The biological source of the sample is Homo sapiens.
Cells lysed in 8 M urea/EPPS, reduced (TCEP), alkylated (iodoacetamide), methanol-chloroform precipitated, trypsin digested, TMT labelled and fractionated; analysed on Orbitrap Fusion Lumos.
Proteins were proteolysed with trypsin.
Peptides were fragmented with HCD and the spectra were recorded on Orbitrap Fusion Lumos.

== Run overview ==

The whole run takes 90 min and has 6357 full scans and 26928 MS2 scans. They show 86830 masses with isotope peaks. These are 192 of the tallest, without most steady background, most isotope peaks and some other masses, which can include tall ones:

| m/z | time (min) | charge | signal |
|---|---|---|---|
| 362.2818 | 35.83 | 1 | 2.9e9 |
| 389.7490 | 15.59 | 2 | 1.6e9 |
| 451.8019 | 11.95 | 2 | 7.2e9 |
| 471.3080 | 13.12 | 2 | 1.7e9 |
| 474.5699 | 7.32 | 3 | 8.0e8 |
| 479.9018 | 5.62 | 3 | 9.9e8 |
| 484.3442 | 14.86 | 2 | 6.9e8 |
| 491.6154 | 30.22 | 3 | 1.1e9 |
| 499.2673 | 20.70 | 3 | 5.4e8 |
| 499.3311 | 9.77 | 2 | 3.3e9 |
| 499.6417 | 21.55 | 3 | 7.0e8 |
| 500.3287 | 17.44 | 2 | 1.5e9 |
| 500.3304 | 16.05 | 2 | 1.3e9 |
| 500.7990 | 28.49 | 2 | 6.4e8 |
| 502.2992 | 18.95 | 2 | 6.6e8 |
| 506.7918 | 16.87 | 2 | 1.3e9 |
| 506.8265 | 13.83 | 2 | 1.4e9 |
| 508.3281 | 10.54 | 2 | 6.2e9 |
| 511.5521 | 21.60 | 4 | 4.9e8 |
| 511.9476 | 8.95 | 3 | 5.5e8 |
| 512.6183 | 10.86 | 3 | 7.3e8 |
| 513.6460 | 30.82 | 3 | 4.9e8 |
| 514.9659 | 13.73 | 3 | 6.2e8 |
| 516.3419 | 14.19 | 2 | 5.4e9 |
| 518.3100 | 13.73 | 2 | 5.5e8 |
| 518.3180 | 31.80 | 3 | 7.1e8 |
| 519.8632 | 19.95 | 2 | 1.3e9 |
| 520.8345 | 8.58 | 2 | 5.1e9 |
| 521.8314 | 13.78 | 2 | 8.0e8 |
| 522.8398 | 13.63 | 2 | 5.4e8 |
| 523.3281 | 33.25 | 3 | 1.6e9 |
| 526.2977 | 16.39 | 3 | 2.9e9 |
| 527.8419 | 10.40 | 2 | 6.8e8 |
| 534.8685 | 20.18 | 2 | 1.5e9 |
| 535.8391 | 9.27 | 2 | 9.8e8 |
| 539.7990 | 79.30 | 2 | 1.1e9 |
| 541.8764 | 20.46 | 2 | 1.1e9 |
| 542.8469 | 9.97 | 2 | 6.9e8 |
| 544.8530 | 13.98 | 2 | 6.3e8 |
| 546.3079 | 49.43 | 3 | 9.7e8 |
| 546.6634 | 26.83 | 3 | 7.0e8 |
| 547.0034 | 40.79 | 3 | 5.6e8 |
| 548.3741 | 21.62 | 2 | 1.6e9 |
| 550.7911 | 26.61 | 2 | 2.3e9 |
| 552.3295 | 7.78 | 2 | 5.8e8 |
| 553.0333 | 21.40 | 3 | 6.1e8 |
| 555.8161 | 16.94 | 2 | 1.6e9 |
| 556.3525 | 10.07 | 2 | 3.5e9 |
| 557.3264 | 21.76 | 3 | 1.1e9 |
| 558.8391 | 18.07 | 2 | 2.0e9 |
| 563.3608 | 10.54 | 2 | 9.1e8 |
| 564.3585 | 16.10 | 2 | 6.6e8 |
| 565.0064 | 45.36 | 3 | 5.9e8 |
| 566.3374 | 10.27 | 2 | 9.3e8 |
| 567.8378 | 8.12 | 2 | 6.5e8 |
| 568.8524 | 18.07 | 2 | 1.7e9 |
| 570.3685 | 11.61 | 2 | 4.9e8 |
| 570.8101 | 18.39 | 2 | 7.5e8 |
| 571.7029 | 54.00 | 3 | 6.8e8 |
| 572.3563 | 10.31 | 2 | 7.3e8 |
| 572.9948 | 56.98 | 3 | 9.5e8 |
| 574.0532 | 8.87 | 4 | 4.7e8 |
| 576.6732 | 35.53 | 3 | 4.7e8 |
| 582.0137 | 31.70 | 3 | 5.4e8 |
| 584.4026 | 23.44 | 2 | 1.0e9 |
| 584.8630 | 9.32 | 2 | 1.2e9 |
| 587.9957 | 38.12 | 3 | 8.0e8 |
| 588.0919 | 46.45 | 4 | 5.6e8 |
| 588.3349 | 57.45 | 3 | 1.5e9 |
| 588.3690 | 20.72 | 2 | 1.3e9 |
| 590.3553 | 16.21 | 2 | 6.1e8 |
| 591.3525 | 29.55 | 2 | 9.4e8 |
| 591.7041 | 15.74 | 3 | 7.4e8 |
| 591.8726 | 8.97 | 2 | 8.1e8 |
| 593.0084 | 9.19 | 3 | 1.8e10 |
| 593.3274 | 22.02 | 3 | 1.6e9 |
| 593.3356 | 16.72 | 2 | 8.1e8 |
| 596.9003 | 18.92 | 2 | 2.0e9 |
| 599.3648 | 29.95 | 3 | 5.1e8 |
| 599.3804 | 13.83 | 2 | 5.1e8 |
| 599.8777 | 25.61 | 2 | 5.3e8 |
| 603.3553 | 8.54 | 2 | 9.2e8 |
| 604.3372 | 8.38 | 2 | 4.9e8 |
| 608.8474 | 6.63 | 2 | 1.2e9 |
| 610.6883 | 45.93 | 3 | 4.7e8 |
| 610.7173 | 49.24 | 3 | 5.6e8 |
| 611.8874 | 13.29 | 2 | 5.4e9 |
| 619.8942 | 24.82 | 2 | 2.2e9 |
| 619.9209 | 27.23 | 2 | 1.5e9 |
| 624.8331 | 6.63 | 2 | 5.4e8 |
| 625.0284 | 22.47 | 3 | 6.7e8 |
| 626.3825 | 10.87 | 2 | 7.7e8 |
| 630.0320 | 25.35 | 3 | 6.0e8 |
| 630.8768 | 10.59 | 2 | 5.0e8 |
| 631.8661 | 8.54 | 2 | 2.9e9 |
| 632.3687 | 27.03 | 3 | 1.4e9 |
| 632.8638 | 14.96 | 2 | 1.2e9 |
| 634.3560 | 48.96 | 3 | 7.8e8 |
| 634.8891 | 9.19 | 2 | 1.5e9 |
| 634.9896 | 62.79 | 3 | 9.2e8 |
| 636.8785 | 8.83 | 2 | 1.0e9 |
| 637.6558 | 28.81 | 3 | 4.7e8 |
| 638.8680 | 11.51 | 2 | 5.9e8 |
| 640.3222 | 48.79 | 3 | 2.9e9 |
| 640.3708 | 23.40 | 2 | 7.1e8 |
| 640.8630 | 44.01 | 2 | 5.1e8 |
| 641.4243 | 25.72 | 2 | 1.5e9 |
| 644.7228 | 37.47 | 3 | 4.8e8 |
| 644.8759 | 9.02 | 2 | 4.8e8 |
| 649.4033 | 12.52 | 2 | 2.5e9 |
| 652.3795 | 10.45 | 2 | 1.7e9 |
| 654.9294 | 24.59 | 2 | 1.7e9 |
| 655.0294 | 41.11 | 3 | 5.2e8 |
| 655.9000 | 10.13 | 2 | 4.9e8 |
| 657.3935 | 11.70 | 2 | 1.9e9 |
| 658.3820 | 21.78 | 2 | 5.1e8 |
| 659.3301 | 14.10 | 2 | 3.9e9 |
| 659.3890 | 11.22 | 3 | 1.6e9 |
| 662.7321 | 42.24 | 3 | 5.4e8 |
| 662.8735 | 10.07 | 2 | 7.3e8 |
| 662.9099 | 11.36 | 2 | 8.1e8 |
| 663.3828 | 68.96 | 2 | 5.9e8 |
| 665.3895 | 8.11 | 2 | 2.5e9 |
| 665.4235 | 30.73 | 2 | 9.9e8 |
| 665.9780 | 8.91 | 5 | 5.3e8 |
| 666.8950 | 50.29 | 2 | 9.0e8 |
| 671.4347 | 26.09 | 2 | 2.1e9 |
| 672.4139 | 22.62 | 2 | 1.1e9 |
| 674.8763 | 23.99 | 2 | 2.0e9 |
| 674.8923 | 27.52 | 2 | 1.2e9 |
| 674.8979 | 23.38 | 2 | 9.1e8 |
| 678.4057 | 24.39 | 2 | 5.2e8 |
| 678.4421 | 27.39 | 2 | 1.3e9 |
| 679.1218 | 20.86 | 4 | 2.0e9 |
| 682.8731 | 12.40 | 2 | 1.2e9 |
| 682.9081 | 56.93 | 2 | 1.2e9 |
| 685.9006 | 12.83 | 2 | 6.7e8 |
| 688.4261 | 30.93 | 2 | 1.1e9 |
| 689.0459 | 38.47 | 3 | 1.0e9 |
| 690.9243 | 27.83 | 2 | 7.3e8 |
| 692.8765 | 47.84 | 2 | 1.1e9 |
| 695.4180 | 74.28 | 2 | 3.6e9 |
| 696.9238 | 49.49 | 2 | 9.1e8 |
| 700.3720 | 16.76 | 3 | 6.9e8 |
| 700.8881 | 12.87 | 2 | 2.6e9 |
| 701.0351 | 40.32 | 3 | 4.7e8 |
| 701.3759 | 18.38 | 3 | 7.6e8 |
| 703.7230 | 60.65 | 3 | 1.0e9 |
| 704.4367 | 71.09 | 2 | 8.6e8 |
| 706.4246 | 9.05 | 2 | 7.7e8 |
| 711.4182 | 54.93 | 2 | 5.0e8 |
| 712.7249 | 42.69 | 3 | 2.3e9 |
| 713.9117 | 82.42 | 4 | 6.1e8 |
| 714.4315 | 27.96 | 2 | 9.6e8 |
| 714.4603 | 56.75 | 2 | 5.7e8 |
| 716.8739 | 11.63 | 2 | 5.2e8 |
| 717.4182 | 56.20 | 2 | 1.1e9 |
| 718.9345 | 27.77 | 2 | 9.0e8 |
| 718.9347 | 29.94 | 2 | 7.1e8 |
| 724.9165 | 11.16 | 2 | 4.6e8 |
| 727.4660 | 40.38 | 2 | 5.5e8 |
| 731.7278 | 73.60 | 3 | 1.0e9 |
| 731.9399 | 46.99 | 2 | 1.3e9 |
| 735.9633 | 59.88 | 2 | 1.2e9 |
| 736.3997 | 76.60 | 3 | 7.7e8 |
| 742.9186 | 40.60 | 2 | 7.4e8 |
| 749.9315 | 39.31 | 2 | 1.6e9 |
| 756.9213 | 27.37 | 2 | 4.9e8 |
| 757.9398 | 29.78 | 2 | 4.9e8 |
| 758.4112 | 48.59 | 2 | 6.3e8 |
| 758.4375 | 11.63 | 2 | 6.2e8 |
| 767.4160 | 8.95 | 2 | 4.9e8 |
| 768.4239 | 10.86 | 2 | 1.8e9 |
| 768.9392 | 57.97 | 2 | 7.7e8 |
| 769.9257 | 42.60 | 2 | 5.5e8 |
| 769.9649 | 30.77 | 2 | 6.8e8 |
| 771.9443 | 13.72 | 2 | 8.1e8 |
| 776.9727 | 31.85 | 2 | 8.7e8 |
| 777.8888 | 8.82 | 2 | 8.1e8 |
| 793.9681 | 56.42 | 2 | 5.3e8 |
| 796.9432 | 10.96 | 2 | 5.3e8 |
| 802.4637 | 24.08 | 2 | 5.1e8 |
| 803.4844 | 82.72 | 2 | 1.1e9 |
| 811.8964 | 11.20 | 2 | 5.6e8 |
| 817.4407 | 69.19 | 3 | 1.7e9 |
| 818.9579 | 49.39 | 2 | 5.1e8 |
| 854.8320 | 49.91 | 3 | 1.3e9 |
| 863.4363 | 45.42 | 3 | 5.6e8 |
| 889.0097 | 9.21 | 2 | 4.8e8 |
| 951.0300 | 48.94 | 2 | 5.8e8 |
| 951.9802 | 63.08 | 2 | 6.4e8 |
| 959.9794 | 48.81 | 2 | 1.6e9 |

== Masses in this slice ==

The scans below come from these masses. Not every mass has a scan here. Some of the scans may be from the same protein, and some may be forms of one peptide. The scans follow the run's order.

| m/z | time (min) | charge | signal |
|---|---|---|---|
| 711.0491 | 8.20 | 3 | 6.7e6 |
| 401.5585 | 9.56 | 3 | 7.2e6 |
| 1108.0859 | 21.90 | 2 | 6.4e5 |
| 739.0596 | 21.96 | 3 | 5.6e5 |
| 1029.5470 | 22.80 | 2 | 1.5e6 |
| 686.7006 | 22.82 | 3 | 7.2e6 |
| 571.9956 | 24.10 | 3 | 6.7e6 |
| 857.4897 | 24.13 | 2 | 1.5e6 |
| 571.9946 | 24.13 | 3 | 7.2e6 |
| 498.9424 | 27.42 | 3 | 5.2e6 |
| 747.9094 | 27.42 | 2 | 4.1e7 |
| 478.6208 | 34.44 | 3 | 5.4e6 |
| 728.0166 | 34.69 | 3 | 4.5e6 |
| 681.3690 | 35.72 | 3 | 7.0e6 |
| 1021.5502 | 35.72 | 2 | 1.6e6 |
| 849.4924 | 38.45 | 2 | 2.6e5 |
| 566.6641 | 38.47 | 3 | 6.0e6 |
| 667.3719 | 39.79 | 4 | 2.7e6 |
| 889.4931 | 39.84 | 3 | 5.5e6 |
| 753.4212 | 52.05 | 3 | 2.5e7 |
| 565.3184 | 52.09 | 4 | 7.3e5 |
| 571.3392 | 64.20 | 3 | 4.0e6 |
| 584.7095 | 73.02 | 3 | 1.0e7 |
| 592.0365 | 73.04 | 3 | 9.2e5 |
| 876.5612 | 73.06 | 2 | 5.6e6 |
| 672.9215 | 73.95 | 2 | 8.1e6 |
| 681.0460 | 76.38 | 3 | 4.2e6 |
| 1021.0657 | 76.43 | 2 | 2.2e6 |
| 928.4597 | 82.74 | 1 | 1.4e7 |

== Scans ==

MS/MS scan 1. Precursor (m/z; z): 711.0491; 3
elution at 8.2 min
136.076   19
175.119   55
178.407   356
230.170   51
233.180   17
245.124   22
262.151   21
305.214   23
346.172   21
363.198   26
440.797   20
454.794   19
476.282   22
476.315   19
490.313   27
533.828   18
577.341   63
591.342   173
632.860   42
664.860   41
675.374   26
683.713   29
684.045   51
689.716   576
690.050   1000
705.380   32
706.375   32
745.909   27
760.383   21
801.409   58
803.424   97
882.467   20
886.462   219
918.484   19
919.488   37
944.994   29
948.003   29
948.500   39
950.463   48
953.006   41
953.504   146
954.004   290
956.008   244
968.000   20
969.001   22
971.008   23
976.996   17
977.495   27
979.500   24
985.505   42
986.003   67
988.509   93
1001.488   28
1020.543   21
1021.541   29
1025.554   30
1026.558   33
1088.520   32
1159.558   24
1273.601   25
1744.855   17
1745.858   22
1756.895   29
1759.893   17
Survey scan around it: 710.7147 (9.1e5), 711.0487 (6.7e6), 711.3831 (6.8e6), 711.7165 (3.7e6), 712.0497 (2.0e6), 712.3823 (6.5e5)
Assignments: 175.119 y1+; 262.151 y2+; 363.198 y3+; 476.282 y4+; 706.375 y6+; 803.424 y7+; 950.463 y8+; 454.794 b3++; 490.313 b4++; 533.828 b5++; 591.342 b6++; 664.860 b7++; 245.124 y2-NH3+; 346.172 y3-NH3+; 886.462 y8-CH4SO+; 1001.488 y9-CH4SO+; 1088.520 y10-CH4SO+; 1159.558 y11-CH4SO+; 1273.601 y12-CH4SO+; 689.716 parent-CH4SO+++; 305.214 intact tag; 690.050 parent-CH4SO+++ M+1
Peptide call: (tmtpro)-GK(tmtpro)NASDM(ox)PETITSR
ID confidence: 0.90
Source protein: Signal peptide peptidase (HM13, Q8TCT9)

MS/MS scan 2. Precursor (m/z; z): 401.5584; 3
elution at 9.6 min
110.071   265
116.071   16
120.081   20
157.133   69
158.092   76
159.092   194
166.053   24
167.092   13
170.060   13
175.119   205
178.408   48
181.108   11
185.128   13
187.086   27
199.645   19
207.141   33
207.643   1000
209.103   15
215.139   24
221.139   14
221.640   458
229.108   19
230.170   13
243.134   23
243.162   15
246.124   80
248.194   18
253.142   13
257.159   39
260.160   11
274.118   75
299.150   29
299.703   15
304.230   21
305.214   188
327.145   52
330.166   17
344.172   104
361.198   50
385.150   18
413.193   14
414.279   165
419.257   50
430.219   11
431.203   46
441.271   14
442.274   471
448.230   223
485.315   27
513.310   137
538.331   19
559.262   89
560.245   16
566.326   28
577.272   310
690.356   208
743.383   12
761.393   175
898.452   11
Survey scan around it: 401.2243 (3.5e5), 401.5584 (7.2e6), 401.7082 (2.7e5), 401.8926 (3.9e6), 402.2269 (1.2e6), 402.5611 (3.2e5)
Assignments: 175.119 y1+; 361.198 y2+; 448.230 y3+; 577.272 y4+; 690.356 y5+; 761.393 y6+; 442.274 b1+; 221.640 b1++; 513.310 b2+; 257.159 b2++; 158.092 y1-NH3+; 344.172 y2-NH3+; 430.219 y3-H2O+; 431.203 y3-NH3+; 559.262 y4-H2O+; 560.245 y4-NH3+; 743.383 y6-H2O+; 414.279 a1+; 485.315 a2+; 157.133 int(AL-CO); 185.128 int(AL); 215.139 int(LE-CO); 243.134 int(LE); 246.124 int(SW-CO); 274.118 int(SW); 330.166 int(LES); 110.071 imm(H); 159.092 imm(W); 305.214 intact tag
Peptide call: (tmtpro)-HALESWR
ID confidence: 0.99
Source protein: Nuclear pore complex protein Nup205 (NUP205, Q92621)

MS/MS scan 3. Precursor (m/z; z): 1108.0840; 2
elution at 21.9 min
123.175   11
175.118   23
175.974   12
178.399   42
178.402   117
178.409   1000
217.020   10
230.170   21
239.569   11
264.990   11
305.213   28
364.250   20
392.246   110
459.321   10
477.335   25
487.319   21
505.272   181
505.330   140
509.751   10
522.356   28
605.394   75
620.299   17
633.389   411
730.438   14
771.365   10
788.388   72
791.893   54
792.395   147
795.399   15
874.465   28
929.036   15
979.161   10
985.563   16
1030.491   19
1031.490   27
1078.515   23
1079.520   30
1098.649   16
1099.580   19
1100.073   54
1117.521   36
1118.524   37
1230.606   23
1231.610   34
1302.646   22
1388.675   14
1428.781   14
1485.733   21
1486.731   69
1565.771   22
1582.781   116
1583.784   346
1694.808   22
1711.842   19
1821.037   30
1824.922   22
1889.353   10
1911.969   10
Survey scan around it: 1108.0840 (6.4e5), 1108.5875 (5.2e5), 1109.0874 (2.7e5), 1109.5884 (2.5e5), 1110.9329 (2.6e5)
Assignments: 175.118 y1+; 505.272 y4+; 620.299 y5+; 788.388 y7+; 1030.491 y10+; 1117.521 y11+; 1230.606 y12+; 1388.675 y14+; 1485.733 y15+; 1582.781 y16+; 791.893 y16++; 392.246 b1+; 505.330 b2+; 633.389 b3+; 730.438 b4+; 985.563 b7+; 1098.649 b8+; 771.365 y7-NH3+; 487.319 b2-H2O+; 364.250 a1+; 477.335 a2+; 605.394 a3+; 1099.580 parent-NH3++; 305.213 intact tag; 1118.524 y11+ M+1; 1231.610 y12+ M+1
Peptide call: (tmtpro)-SLQPPSALSGGQPADTQTR
ID confidence: 0.99
Source protein: Small kinetochore-associated protein (KNSTRN, Q9Y448)

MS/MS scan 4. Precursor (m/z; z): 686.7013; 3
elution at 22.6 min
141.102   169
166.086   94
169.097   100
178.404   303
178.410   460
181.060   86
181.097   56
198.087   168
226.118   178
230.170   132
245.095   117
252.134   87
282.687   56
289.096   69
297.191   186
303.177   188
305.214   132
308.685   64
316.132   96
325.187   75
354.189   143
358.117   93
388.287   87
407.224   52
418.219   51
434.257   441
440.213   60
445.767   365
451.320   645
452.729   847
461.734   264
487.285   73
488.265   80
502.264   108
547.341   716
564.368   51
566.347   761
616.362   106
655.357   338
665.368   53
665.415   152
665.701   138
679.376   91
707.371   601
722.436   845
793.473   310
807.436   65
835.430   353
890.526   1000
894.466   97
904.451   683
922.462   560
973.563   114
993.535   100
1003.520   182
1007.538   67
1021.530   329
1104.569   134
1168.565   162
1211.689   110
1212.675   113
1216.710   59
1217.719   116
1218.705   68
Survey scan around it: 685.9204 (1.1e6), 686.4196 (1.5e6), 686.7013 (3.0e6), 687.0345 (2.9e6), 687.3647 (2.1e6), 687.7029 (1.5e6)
Assignments: 451.320 y1+; 566.347 y2+; 665.415 y3+; 722.436 y4+; 793.473 y5+; 890.526 y6+; 445.767 y6++; 434.257 b1+; 547.341 b2+; 707.371 b3+; 835.430 b4+; 922.462 b5+; 1021.530 b6+; 1168.565 b7+; 973.563 y7-CH4SO+; 904.451 b5-H2O+; 1003.520 b6-H2O+; 1104.569 b7-CH4SO+; 679.376 a3+; 807.436 a4+; 894.466 a5+; 993.535 a6+; 665.368 parent-CH4SO+++; 141.102 int(PA-CO); 169.097 int(PA); 226.118 int(PAG); 245.095 int(M(ox)P); 289.096 int(C(cam)Q); 316.132 int(M(ox)PA); 325.187 int(PAGV); 440.213 int(PAGVD); 305.214 intact tag
Peptide call: (tmtpro)-ELC(cam)QSVM(ox)PAGVDK(tmtpro)
ID confidence: 0.99
Source protein: Nuclear pore complex protein Nup205 (NUP205, Q92621)

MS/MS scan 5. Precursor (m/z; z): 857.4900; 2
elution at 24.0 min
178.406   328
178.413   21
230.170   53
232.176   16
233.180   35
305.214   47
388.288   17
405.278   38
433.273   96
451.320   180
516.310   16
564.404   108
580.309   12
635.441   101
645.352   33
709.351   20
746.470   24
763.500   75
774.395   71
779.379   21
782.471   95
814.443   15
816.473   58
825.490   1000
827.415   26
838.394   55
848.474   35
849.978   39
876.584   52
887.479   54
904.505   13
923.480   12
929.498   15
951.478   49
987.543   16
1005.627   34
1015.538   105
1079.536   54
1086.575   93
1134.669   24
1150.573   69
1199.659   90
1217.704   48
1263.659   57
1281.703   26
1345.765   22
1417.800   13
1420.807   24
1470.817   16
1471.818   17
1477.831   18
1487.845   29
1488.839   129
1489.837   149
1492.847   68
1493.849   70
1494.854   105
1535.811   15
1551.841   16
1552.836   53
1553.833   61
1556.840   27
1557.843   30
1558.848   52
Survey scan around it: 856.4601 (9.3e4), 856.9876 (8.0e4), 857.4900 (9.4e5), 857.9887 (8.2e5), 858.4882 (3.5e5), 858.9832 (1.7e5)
Assignments: 451.320 y1+; 564.404 y2+; 635.441 y3+; 763.500 y4+; 876.584 y5+; 1005.627 y6+; 1134.669 y7+; 1281.703 y8+; 433.273 b1+; 580.309 b2+; 709.351 b3+; 838.394 b4+; 951.478 b5+; 1079.536 b6+; 1150.573 b7+; 1263.659 b8+; 746.470 y4-NH3+; 1217.704 y8-CH4SO+; 516.310 b2-CH4SO+; 645.352 b3-CH4SO+; 774.395 b4-CH4SO+; 887.479 b5-CH4SO+; 1015.538 b6-CH4SO+; 1086.575 b7-CH4SO+; 1199.659 b8-CH4SO+; 405.278 a1+; 923.480 a5+; 825.490 parent-CH4SO++; 305.214 intact tag
Peptide call: (tmtpro)-QM(ox)EELQALK(tmtpro)
ID confidence: 0.99
Source protein: Small kinetochore-associated protein (KNSTRN, Q9Y448)

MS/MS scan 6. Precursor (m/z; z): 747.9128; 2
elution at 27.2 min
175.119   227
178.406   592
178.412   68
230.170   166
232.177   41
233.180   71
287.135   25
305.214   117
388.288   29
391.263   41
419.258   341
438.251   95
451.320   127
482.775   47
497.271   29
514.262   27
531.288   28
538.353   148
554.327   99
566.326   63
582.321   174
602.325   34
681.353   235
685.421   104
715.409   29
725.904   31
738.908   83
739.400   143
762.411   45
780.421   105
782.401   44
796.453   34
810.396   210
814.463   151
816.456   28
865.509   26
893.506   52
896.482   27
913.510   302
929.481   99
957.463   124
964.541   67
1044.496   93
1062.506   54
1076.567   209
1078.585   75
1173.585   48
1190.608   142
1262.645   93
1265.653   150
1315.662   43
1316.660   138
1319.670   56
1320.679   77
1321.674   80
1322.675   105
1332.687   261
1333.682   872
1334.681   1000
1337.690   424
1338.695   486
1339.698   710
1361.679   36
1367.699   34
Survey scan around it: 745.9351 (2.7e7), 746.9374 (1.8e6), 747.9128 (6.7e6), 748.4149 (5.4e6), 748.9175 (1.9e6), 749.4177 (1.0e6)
Assignments: 175.119 y1+; 531.288 y4+; 602.325 y5+; 715.409 y6+; 816.456 y7+; 913.510 y8+; 1076.567 y9+; 419.258 b1+; 582.321 b2+; 780.421 b4+; 893.506 b5+; 964.541 b6+; 1078.585 b7+; 287.135 y2-NH3+; 514.262 y4-NH3+; 896.482 y8-NH3+; 762.411 b4-H2O+; 391.263 a1+; 554.327 a2+; 865.509 a5+; 738.908 parent-H2O++; 739.400 parent-NH3++; 497.271 int(PTLAN); 305.214 intact tag
Peptide call: (tmtpro)-NYPTLANIER
ID confidence: 0.99
Source protein: FMR1-interacting protein NUFIP1 (NUFIP1, Q9UHK0)

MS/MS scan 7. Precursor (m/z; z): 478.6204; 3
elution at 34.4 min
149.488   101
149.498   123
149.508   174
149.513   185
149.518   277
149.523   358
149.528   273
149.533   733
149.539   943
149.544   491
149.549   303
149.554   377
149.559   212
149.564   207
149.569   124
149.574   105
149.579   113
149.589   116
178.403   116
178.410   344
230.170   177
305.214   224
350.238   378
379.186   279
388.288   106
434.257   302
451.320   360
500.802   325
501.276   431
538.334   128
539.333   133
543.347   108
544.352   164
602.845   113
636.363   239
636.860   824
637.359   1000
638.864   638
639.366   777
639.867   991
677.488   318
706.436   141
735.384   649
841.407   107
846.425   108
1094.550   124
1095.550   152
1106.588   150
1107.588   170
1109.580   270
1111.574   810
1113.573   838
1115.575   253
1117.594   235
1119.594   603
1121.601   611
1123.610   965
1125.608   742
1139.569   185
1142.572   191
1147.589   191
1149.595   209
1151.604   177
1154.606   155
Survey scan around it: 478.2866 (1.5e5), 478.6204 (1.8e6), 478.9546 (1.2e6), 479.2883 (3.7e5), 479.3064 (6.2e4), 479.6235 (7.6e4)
Assignments: nothing assigned
Peptide call: unknown

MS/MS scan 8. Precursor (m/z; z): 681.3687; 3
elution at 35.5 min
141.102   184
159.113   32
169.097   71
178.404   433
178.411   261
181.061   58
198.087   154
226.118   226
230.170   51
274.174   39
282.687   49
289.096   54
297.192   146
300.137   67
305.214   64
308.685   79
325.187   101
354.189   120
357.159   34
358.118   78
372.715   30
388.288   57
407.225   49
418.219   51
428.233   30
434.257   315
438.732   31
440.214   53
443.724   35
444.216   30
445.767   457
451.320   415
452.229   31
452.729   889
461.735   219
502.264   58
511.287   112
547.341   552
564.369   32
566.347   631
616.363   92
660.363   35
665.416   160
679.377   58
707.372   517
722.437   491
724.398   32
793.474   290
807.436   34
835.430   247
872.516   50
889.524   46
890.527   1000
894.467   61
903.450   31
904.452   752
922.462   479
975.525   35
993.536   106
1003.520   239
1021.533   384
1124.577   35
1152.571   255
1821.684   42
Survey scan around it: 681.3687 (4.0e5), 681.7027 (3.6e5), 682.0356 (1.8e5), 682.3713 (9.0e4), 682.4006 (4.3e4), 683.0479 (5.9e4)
Compared with scan 4, the neutral mass is about 16.00 Da lighter. The peaks in common include that scan's b6+, y1+, y2+, y3+, y4+, y5+, y6+ and y6++. Shifted by that mass: that scan's b7+ to 1152.571.
Assignments: 451.320 y1+; 566.347 y2+; 665.416 y3+; 722.437 y4+; 793.474 y5+; 890.527 y6+; 445.767 y6++; 511.287 y7++; 434.257 b1+; 547.341 b2+; 707.372 b3+; 835.430 b4+; 922.462 b5+; 1021.533 b6+; 1152.571 b7+; 872.516 y6-H2O+; 904.452 b5-H2O+; 1003.520 b6-H2O+; 679.377 a3+; 807.436 a4+; 894.467 a5+; 993.536 a6+; 1124.577 a7+; 141.102 int(PA-CO); 169.097 int(PA); 226.118 int(PAG); 289.096 int(C(cam)Q); 300.137 int(MPA); 325.187 int(PAGV); 357.159 int(MPAG); 440.214 int(PAGVD); 305.214 intact tag
Peptide call: (tmtpro)-ELC(cam)QSVMPAGVDK(tmtpro)
ID confidence: 0.99
Source protein: Nuclear pore complex protein Nup205 (NUP205, Q92621)

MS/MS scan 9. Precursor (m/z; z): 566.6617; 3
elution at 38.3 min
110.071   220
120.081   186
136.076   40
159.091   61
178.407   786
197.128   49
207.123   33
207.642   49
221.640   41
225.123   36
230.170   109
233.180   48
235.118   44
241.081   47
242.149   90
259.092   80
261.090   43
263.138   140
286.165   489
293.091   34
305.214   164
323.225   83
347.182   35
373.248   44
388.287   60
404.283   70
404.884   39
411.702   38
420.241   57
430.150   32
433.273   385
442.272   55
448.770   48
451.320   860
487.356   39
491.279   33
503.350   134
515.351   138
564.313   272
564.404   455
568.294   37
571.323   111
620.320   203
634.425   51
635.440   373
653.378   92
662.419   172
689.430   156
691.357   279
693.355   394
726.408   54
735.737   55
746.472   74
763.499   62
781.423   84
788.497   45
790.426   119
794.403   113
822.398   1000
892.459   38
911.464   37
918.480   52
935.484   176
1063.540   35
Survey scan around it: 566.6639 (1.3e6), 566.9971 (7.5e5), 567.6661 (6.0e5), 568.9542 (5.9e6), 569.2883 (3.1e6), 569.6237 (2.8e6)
Relative to scan 5, this peptide measures about 16.00 Da lighter. Recurring here: scan 5's b1+, y1+, y2+, y3+ and y4+. Moved by the same mass: scan 5's b2+ to 564.313, b3+ to 693.355, b4+ to 822.398, b5+ to 935.484, b6+ to 1063.540.
Assignments: 451.320 y1+; 564.404 y2+; 635.440 y3+; 763.499 y4+; 433.273 b1+; 564.313 b2+; 693.355 b3+; 822.398 b4+; 935.484 b5+; 1063.540 b6+; 746.472 y4-NH3+; 794.403 a4+; 241.081 int(EE-H2O); 242.149 int(LQ); 259.092 int(EE); 261.090 int(ME); 305.214 intact tag
Peptide call: (tmtpro)-QMEELQALK(tmtpro)
ID confidence: 0.99
Source protein: Small kinetochore-associated protein (KNSTRN, Q9Y448)

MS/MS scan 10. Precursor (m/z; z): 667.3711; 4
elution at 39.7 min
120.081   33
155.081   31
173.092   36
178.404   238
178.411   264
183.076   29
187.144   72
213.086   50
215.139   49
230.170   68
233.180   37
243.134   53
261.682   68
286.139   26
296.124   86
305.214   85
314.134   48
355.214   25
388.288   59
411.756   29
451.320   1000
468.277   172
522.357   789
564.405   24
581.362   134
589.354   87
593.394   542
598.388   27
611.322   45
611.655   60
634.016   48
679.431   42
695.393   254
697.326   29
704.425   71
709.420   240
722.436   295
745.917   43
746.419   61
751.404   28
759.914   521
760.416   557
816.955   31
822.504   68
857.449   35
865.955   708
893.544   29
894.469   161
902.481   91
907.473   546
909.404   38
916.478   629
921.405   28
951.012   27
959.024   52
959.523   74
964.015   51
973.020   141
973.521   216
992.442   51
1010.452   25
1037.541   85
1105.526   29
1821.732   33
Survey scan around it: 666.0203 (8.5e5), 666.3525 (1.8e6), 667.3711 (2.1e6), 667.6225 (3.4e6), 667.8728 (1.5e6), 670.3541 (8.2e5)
Assignments: 451.320 y1+; 522.357 y2+; 261.682 y2++; 593.394 y3+; 722.436 y4+; 468.277 b1+; 581.362 b2+; 709.420 b3+; 822.504 b4+; 893.544 b5+; 589.354 b7++; 695.393 b9++; 759.914 b10++; 865.955 b12++; 916.478 b13++; 973.020 b14++; 1037.541 b15++; 704.425 y4-H2O+; 751.404 b10-NH3++; 857.449 b12-NH3++; 907.473 b13-H2O++; 964.015 b14-H2O++; 187.144 int(TL-CO); 213.086 int(PD); 215.139 int(TL); 243.134 int(LE); 296.124 int(PDT-H2O); 314.134 int(PDT); 305.214 intact tag; 760.416 b10++ M+1; 973.521 b14++ M+1
Peptide call: (tmtpro)-YLQIAQRPDEPDTLEAAK(tmtpro)
ID confidence: 0.99
Source protein: Nuclear pore complex protein Nup205 (NUP205, Q92621)

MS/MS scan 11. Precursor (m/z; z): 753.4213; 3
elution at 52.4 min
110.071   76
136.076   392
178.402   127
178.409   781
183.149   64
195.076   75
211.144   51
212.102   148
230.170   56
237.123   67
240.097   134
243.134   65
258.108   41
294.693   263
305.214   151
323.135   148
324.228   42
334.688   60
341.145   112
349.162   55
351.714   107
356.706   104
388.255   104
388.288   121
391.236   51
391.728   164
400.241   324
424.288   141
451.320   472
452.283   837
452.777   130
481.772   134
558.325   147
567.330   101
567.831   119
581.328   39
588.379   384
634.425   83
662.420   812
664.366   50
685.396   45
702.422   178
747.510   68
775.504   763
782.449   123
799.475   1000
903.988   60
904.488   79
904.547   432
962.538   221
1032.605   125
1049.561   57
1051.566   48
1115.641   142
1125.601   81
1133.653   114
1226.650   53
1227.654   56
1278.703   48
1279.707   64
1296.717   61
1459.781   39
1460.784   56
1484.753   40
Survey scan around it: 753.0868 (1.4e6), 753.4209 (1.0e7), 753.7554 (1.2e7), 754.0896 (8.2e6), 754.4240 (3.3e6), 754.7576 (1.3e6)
Assignments: 451.320 y1+; 588.379 y2+; 294.693 y2++; 702.422 y3+; 351.714 y3++; 799.475 y4+; 400.241 y4++; 962.538 y5+; 481.772 y5++; 1125.601 y6+; 1226.650 y7+; 903.988 y12++; 452.283 b1+; 662.420 b3+; 775.504 b4+; 904.547 b5+; 1032.605 b6+; 1133.653 b7+; 1296.717 b8+; 1459.781 b9+; 685.396 y3-NH3+; 782.449 y4-NH3+; 391.728 y4-NH3++; 1115.641 b7-H2O+; 1278.703 b8-H2O+; 424.288 a1+; 634.425 a3+; 747.510 a4+; 183.149 int(PL-CO); 211.144 int(PL); 212.102 int(PN); 240.097 int(EQ-H2O); 243.134 int(IE); 258.108 int(EQ); 324.228 int(PLI); 349.162 int(PNH); 581.328 int(PLIEQ); 110.071 imm(H); 136.076 imm(Y); 305.214 intact tag; 904.488 y12++ M+1; 1227.654 y7+ M+1; 1279.707 b8-H2O+ M+1; 1460.784 b9+ M+1
Peptide call: (tmtpro)-FPLIEQTYYPNHK(tmtpro)
ID confidence: 0.99
Source protein: Synapsin-2 (SYN2, Q92777)

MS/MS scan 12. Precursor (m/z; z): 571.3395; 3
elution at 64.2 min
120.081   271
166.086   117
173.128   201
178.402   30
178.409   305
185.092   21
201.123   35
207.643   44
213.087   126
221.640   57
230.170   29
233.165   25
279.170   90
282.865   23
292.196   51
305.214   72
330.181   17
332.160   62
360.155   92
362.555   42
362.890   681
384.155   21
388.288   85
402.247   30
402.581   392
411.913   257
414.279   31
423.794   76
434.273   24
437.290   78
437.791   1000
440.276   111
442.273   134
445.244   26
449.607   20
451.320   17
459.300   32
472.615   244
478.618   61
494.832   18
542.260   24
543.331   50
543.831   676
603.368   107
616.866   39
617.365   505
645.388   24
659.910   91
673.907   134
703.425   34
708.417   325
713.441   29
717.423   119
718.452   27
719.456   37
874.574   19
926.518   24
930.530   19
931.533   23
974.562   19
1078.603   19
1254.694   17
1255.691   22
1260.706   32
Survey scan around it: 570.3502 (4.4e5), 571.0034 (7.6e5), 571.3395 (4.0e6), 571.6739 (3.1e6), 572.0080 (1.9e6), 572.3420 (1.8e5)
Assignments: 166.086 y1+; 279.170 y2+; 442.273 b1+; 221.640 b1++; 874.574 b2+; 437.791 b2++; 543.831 b4++; 617.365 b5++; 673.907 b6++; 717.423 b7++; 708.417 b7-H2O++; 414.279 a1+; 173.128 int(IS-CO); 185.092 int(PD-CO); 201.123 int(IS); 213.087 int(PD); 360.155 int(PDF); 645.388 int(K(tmtpro)PD); 120.081 imm(F); 305.214 intact tag
Peptide call: (tmtpro)-HK(tmtpro)PDFISLF
ID confidence: 0.99
Source protein: Nuclear pore complex protein Nup205 (NUP205, Q92621)

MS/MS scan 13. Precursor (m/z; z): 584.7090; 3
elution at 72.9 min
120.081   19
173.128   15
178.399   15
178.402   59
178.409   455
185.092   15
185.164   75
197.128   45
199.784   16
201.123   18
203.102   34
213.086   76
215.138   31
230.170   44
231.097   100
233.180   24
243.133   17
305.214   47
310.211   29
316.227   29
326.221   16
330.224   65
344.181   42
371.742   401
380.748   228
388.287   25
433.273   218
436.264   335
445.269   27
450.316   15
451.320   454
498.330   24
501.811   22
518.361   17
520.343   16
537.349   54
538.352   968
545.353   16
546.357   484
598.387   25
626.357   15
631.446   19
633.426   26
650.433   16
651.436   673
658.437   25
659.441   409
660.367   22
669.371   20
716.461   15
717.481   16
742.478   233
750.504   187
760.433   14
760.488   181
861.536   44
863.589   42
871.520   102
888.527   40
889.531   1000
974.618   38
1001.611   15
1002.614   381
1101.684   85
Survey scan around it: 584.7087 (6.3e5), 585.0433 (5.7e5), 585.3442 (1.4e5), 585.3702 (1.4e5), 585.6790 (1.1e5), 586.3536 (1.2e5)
Assignments: 451.320 y1+; 538.352 y2+; 651.436 y3+; 326.221 y3++; 750.504 y4+; 863.589 y5+; 433.273 b1+; 546.357 b2+; 659.441 b3+; 760.488 b4+; 889.531 b5+; 1002.614 b6+; 1101.684 b7+; 520.343 y2-H2O+; 633.426 y3-H2O+; 974.618 y6-H2O+; 742.478 b4-H2O+; 871.520 b5-H2O+; 518.361 a2+; 631.446 a3+; 861.536 a5+; 173.128 int(IS-CO); 197.128 int(IT-H2O); 201.123 int(IS); 203.102 int(TE-CO); 213.086 int(TE-H2O); 215.138 int(IT); 231.097 int(TE); 243.133 int(EL); 344.181 int(ITE); 305.214 intact tag
Peptide call: (tmtpro)-QLITELVISK(tmtpro)
ID confidence: 0.99
Source protein: Synapsin-2 (SYN2, Q92777)

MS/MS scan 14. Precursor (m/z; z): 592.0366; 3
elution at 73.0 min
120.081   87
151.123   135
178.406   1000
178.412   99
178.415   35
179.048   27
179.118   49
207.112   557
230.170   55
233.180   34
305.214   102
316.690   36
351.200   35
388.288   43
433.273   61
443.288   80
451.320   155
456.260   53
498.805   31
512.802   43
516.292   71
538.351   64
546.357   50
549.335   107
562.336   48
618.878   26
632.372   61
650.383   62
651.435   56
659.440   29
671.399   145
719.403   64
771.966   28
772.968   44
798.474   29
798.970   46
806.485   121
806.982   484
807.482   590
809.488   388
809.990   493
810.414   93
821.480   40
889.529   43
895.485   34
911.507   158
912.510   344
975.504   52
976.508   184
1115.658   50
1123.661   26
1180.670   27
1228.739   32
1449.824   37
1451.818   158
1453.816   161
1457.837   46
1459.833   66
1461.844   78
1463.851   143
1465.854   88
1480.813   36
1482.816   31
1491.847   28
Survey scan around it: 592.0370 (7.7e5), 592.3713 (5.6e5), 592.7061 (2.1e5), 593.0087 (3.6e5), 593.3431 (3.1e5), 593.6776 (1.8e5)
Assignments: 451.320 y1+; 538.351 y2+; 651.435 y3+; 1115.658 y7+; 1228.739 y8+; 433.273 b1+; 546.357 b2+; 659.440 b3+; 911.507 b5+; 1123.661 b7+; 498.805 y6-H2O++; 305.214 intact tag
Peptide call: (tmtpro)-QLITELVISK(tmtpro) with a sodium ion in place of a proton (+21.982 Da); the site is not settled
ID confidence: 0.40
Source protein: Synapsin-2 (SYN2, Q92777), if the peptide is right

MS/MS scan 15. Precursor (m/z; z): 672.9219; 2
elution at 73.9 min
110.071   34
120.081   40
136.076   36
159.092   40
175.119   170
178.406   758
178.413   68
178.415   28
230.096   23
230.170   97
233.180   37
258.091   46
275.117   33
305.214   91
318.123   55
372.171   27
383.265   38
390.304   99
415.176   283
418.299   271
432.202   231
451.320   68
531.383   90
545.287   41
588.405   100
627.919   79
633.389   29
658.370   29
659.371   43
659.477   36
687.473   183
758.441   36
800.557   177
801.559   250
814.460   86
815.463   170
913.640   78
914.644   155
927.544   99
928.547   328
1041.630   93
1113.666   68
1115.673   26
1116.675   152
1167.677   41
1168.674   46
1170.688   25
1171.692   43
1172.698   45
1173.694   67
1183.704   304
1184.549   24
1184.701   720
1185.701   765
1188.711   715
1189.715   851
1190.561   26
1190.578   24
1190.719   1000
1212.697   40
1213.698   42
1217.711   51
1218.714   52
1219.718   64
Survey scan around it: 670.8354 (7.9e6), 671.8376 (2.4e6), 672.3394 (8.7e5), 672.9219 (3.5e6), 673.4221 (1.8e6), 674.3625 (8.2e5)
Assignments: 175.119 y1+; 432.202 y3+; 545.287 y4+; 658.370 y5+; 814.460 y7+; 927.544 y8+; 418.299 b1+; 531.383 b2+; 588.405 b3+; 687.473 b4+; 800.557 b5+; 913.640 b6+; 318.123 y2-NH3+; 415.176 y3-NH3+; 390.304 a1+; 659.477 a4+; 383.265 int(LGVL); 305.214 intact tag
Peptide call: (tmtpro)-LLGVLIPC(cam)R
ID confidence: 0.99
Source protein: [Pyruvate dehydrogenase [acetyl-transferring]]-phosphatase 2, mitochondrial (PDP2, Q9P2J9)

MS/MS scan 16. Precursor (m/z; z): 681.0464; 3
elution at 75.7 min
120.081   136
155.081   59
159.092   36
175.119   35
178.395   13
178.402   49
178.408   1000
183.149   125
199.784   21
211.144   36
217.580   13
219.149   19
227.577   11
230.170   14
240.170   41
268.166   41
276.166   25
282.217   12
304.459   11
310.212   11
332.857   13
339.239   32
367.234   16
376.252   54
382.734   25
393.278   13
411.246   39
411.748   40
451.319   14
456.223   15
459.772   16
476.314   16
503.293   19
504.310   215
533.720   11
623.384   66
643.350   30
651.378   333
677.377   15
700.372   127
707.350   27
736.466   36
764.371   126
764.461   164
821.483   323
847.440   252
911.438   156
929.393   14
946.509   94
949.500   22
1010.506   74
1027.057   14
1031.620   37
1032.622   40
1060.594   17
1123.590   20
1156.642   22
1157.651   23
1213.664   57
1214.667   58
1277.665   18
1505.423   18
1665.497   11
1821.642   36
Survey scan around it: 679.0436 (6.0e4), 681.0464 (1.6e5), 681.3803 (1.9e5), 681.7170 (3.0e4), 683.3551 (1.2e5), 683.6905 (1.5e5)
Assignments: 175.119 y1+; 276.166 y2+; 503.293 y4+; 707.350 y6+; 764.371 y7+; 911.438 y8+; 456.223 y8++; 1010.506 y9+; 1123.590 y10+; 1277.665 y12+; 376.252 b1+; 504.310 b2+; 651.378 b3+; 764.461 b4+; 821.483 b5+; 1031.620 b7+; 643.350 y6-CH4SO+; 700.372 y7-CH4SO+; 847.440 y8-CH4SO+; 946.509 y9-CH4SO+; 1156.642 y11-CH4SO+; 1213.664 y12-CH4SO+; 476.314 a2+; 623.384 a3+; 736.466 a4+; 155.081 int(GP); 183.149 int(PL-CO); 211.144 int(PL); 268.166 int(IGP); 310.212 int(PLV); 367.234 int(GPLV); 120.081 imm(F); 1032.622 b7+ M+1; 1157.651 y11-CH4SO+ M+1; 1214.667 y12-CH4SO+ M+1
Peptide call: (tmtpro)-AQFIGPLVFGGM(ox)NLTR
ID confidence: 0.99
Source protein: Phosducin-like protein 3 (PDCL3, Q9H2J4)

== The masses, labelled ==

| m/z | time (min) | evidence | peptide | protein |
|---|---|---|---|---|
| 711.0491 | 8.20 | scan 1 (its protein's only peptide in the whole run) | (tmtpro)-GK(tmtpro)NASDM(ox)PETITSR | HM13 (rests on one peptide) |
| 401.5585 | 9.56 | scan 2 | (tmtpro)-HALESWR | NUP205 |
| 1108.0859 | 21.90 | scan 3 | (tmtpro)-SLQPPSALSGGQPADTQTR | KNSTRN |
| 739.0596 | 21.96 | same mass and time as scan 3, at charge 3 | (tmtpro)-SLQPPSALSGGQPADTQTR | KNSTRN |
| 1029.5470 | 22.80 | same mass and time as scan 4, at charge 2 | (tmtpro)-ELC(cam)QSVM(ox)PAGVDK(tmtpro) | NUP205 |
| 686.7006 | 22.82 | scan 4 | (tmtpro)-ELC(cam)QSVM(ox)PAGVDK(tmtpro) | NUP205 |
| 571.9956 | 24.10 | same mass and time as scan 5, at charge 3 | (tmtpro)-QM(ox)EELQALK(tmtpro) | KNSTRN |
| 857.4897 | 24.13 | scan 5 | (tmtpro)-QM(ox)EELQALK(tmtpro) | KNSTRN |
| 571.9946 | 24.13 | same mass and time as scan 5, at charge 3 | (tmtpro)-QM(ox)EELQALK(tmtpro) | KNSTRN |
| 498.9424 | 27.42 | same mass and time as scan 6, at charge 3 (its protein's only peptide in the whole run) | (tmtpro)-NYPTLANIER | NUFIP1 (rests on one peptide) |
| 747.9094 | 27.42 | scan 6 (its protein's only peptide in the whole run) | (tmtpro)-NYPTLANIER | NUFIP1 (rests on one peptide) |
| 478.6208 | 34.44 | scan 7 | unknown | - |
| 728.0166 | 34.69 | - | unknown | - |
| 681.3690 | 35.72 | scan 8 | (tmtpro)-ELC(cam)QSVMPAGVDK(tmtpro) | NUP205 |
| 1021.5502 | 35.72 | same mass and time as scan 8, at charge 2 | (tmtpro)-ELC(cam)QSVMPAGVDK(tmtpro) | NUP205 |
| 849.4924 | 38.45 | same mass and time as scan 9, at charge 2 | (tmtpro)-QMEELQALK(tmtpro) | KNSTRN |
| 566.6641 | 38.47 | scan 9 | (tmtpro)-QMEELQALK(tmtpro) | KNSTRN |
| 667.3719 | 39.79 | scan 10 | (tmtpro)-YLQIAQRPDEPDTLEAAK(tmtpro) | NUP205 |
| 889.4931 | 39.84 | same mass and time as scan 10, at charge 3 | (tmtpro)-YLQIAQRPDEPDTLEAAK(tmtpro) | NUP205 |
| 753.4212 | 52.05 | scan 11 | (tmtpro)-FPLIEQTYYPNHK(tmtpro) | SYN2 |
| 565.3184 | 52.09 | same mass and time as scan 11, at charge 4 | (tmtpro)-FPLIEQTYYPNHK(tmtpro) | SYN2 |
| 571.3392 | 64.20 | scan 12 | (tmtpro)-HK(tmtpro)PDFISLF | NUP205 |
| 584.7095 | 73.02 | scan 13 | (tmtpro)-QLITELVISK(tmtpro) | SYN2 |
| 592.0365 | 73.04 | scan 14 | (tmtpro)-QLITELVISK(tmtpro) and a sodium ion in place of a proton (+21.982 Da), position not fixed by the fragments (only a guess) | SYN2, if the peptide is right |
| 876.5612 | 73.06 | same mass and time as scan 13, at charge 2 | (tmtpro)-QLITELVISK(tmtpro) | SYN2 |
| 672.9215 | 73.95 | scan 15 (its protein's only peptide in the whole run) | (tmtpro)-LLGVLIPC(cam)R | PDP2 (rests on one peptide) |
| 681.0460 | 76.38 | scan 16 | (tmtpro)-AQFIGPLVFGGM(ox)NLTR | PDCL3 |
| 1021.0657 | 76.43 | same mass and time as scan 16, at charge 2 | (tmtpro)-AQFIGPLVFGGM(ox)NLTR | PDCL3 |
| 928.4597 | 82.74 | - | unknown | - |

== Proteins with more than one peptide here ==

- Scans 2, 4, 8, 10 and 12: 4 peptides of Nuclear pore complex protein Nup205 (NUP205, Q92621). These scans cover residues 46-54, 1281-1287, 1428-1445 and 1853-1865 of its 2012 residues.
- Scans 3, 5 and 9: 2 peptides of Small kinetochore-associated protein (KNSTRN, Q9Y448). These scans cover residues 88-106 and 269-277 of its 316 residues.
- Scans 11 and 13: 2 peptides of Synapsin-2 (SYN2, Q92777). These scans cover residues 244-256 and 404-413 of its 582 residues. Scan 14 may belong here too.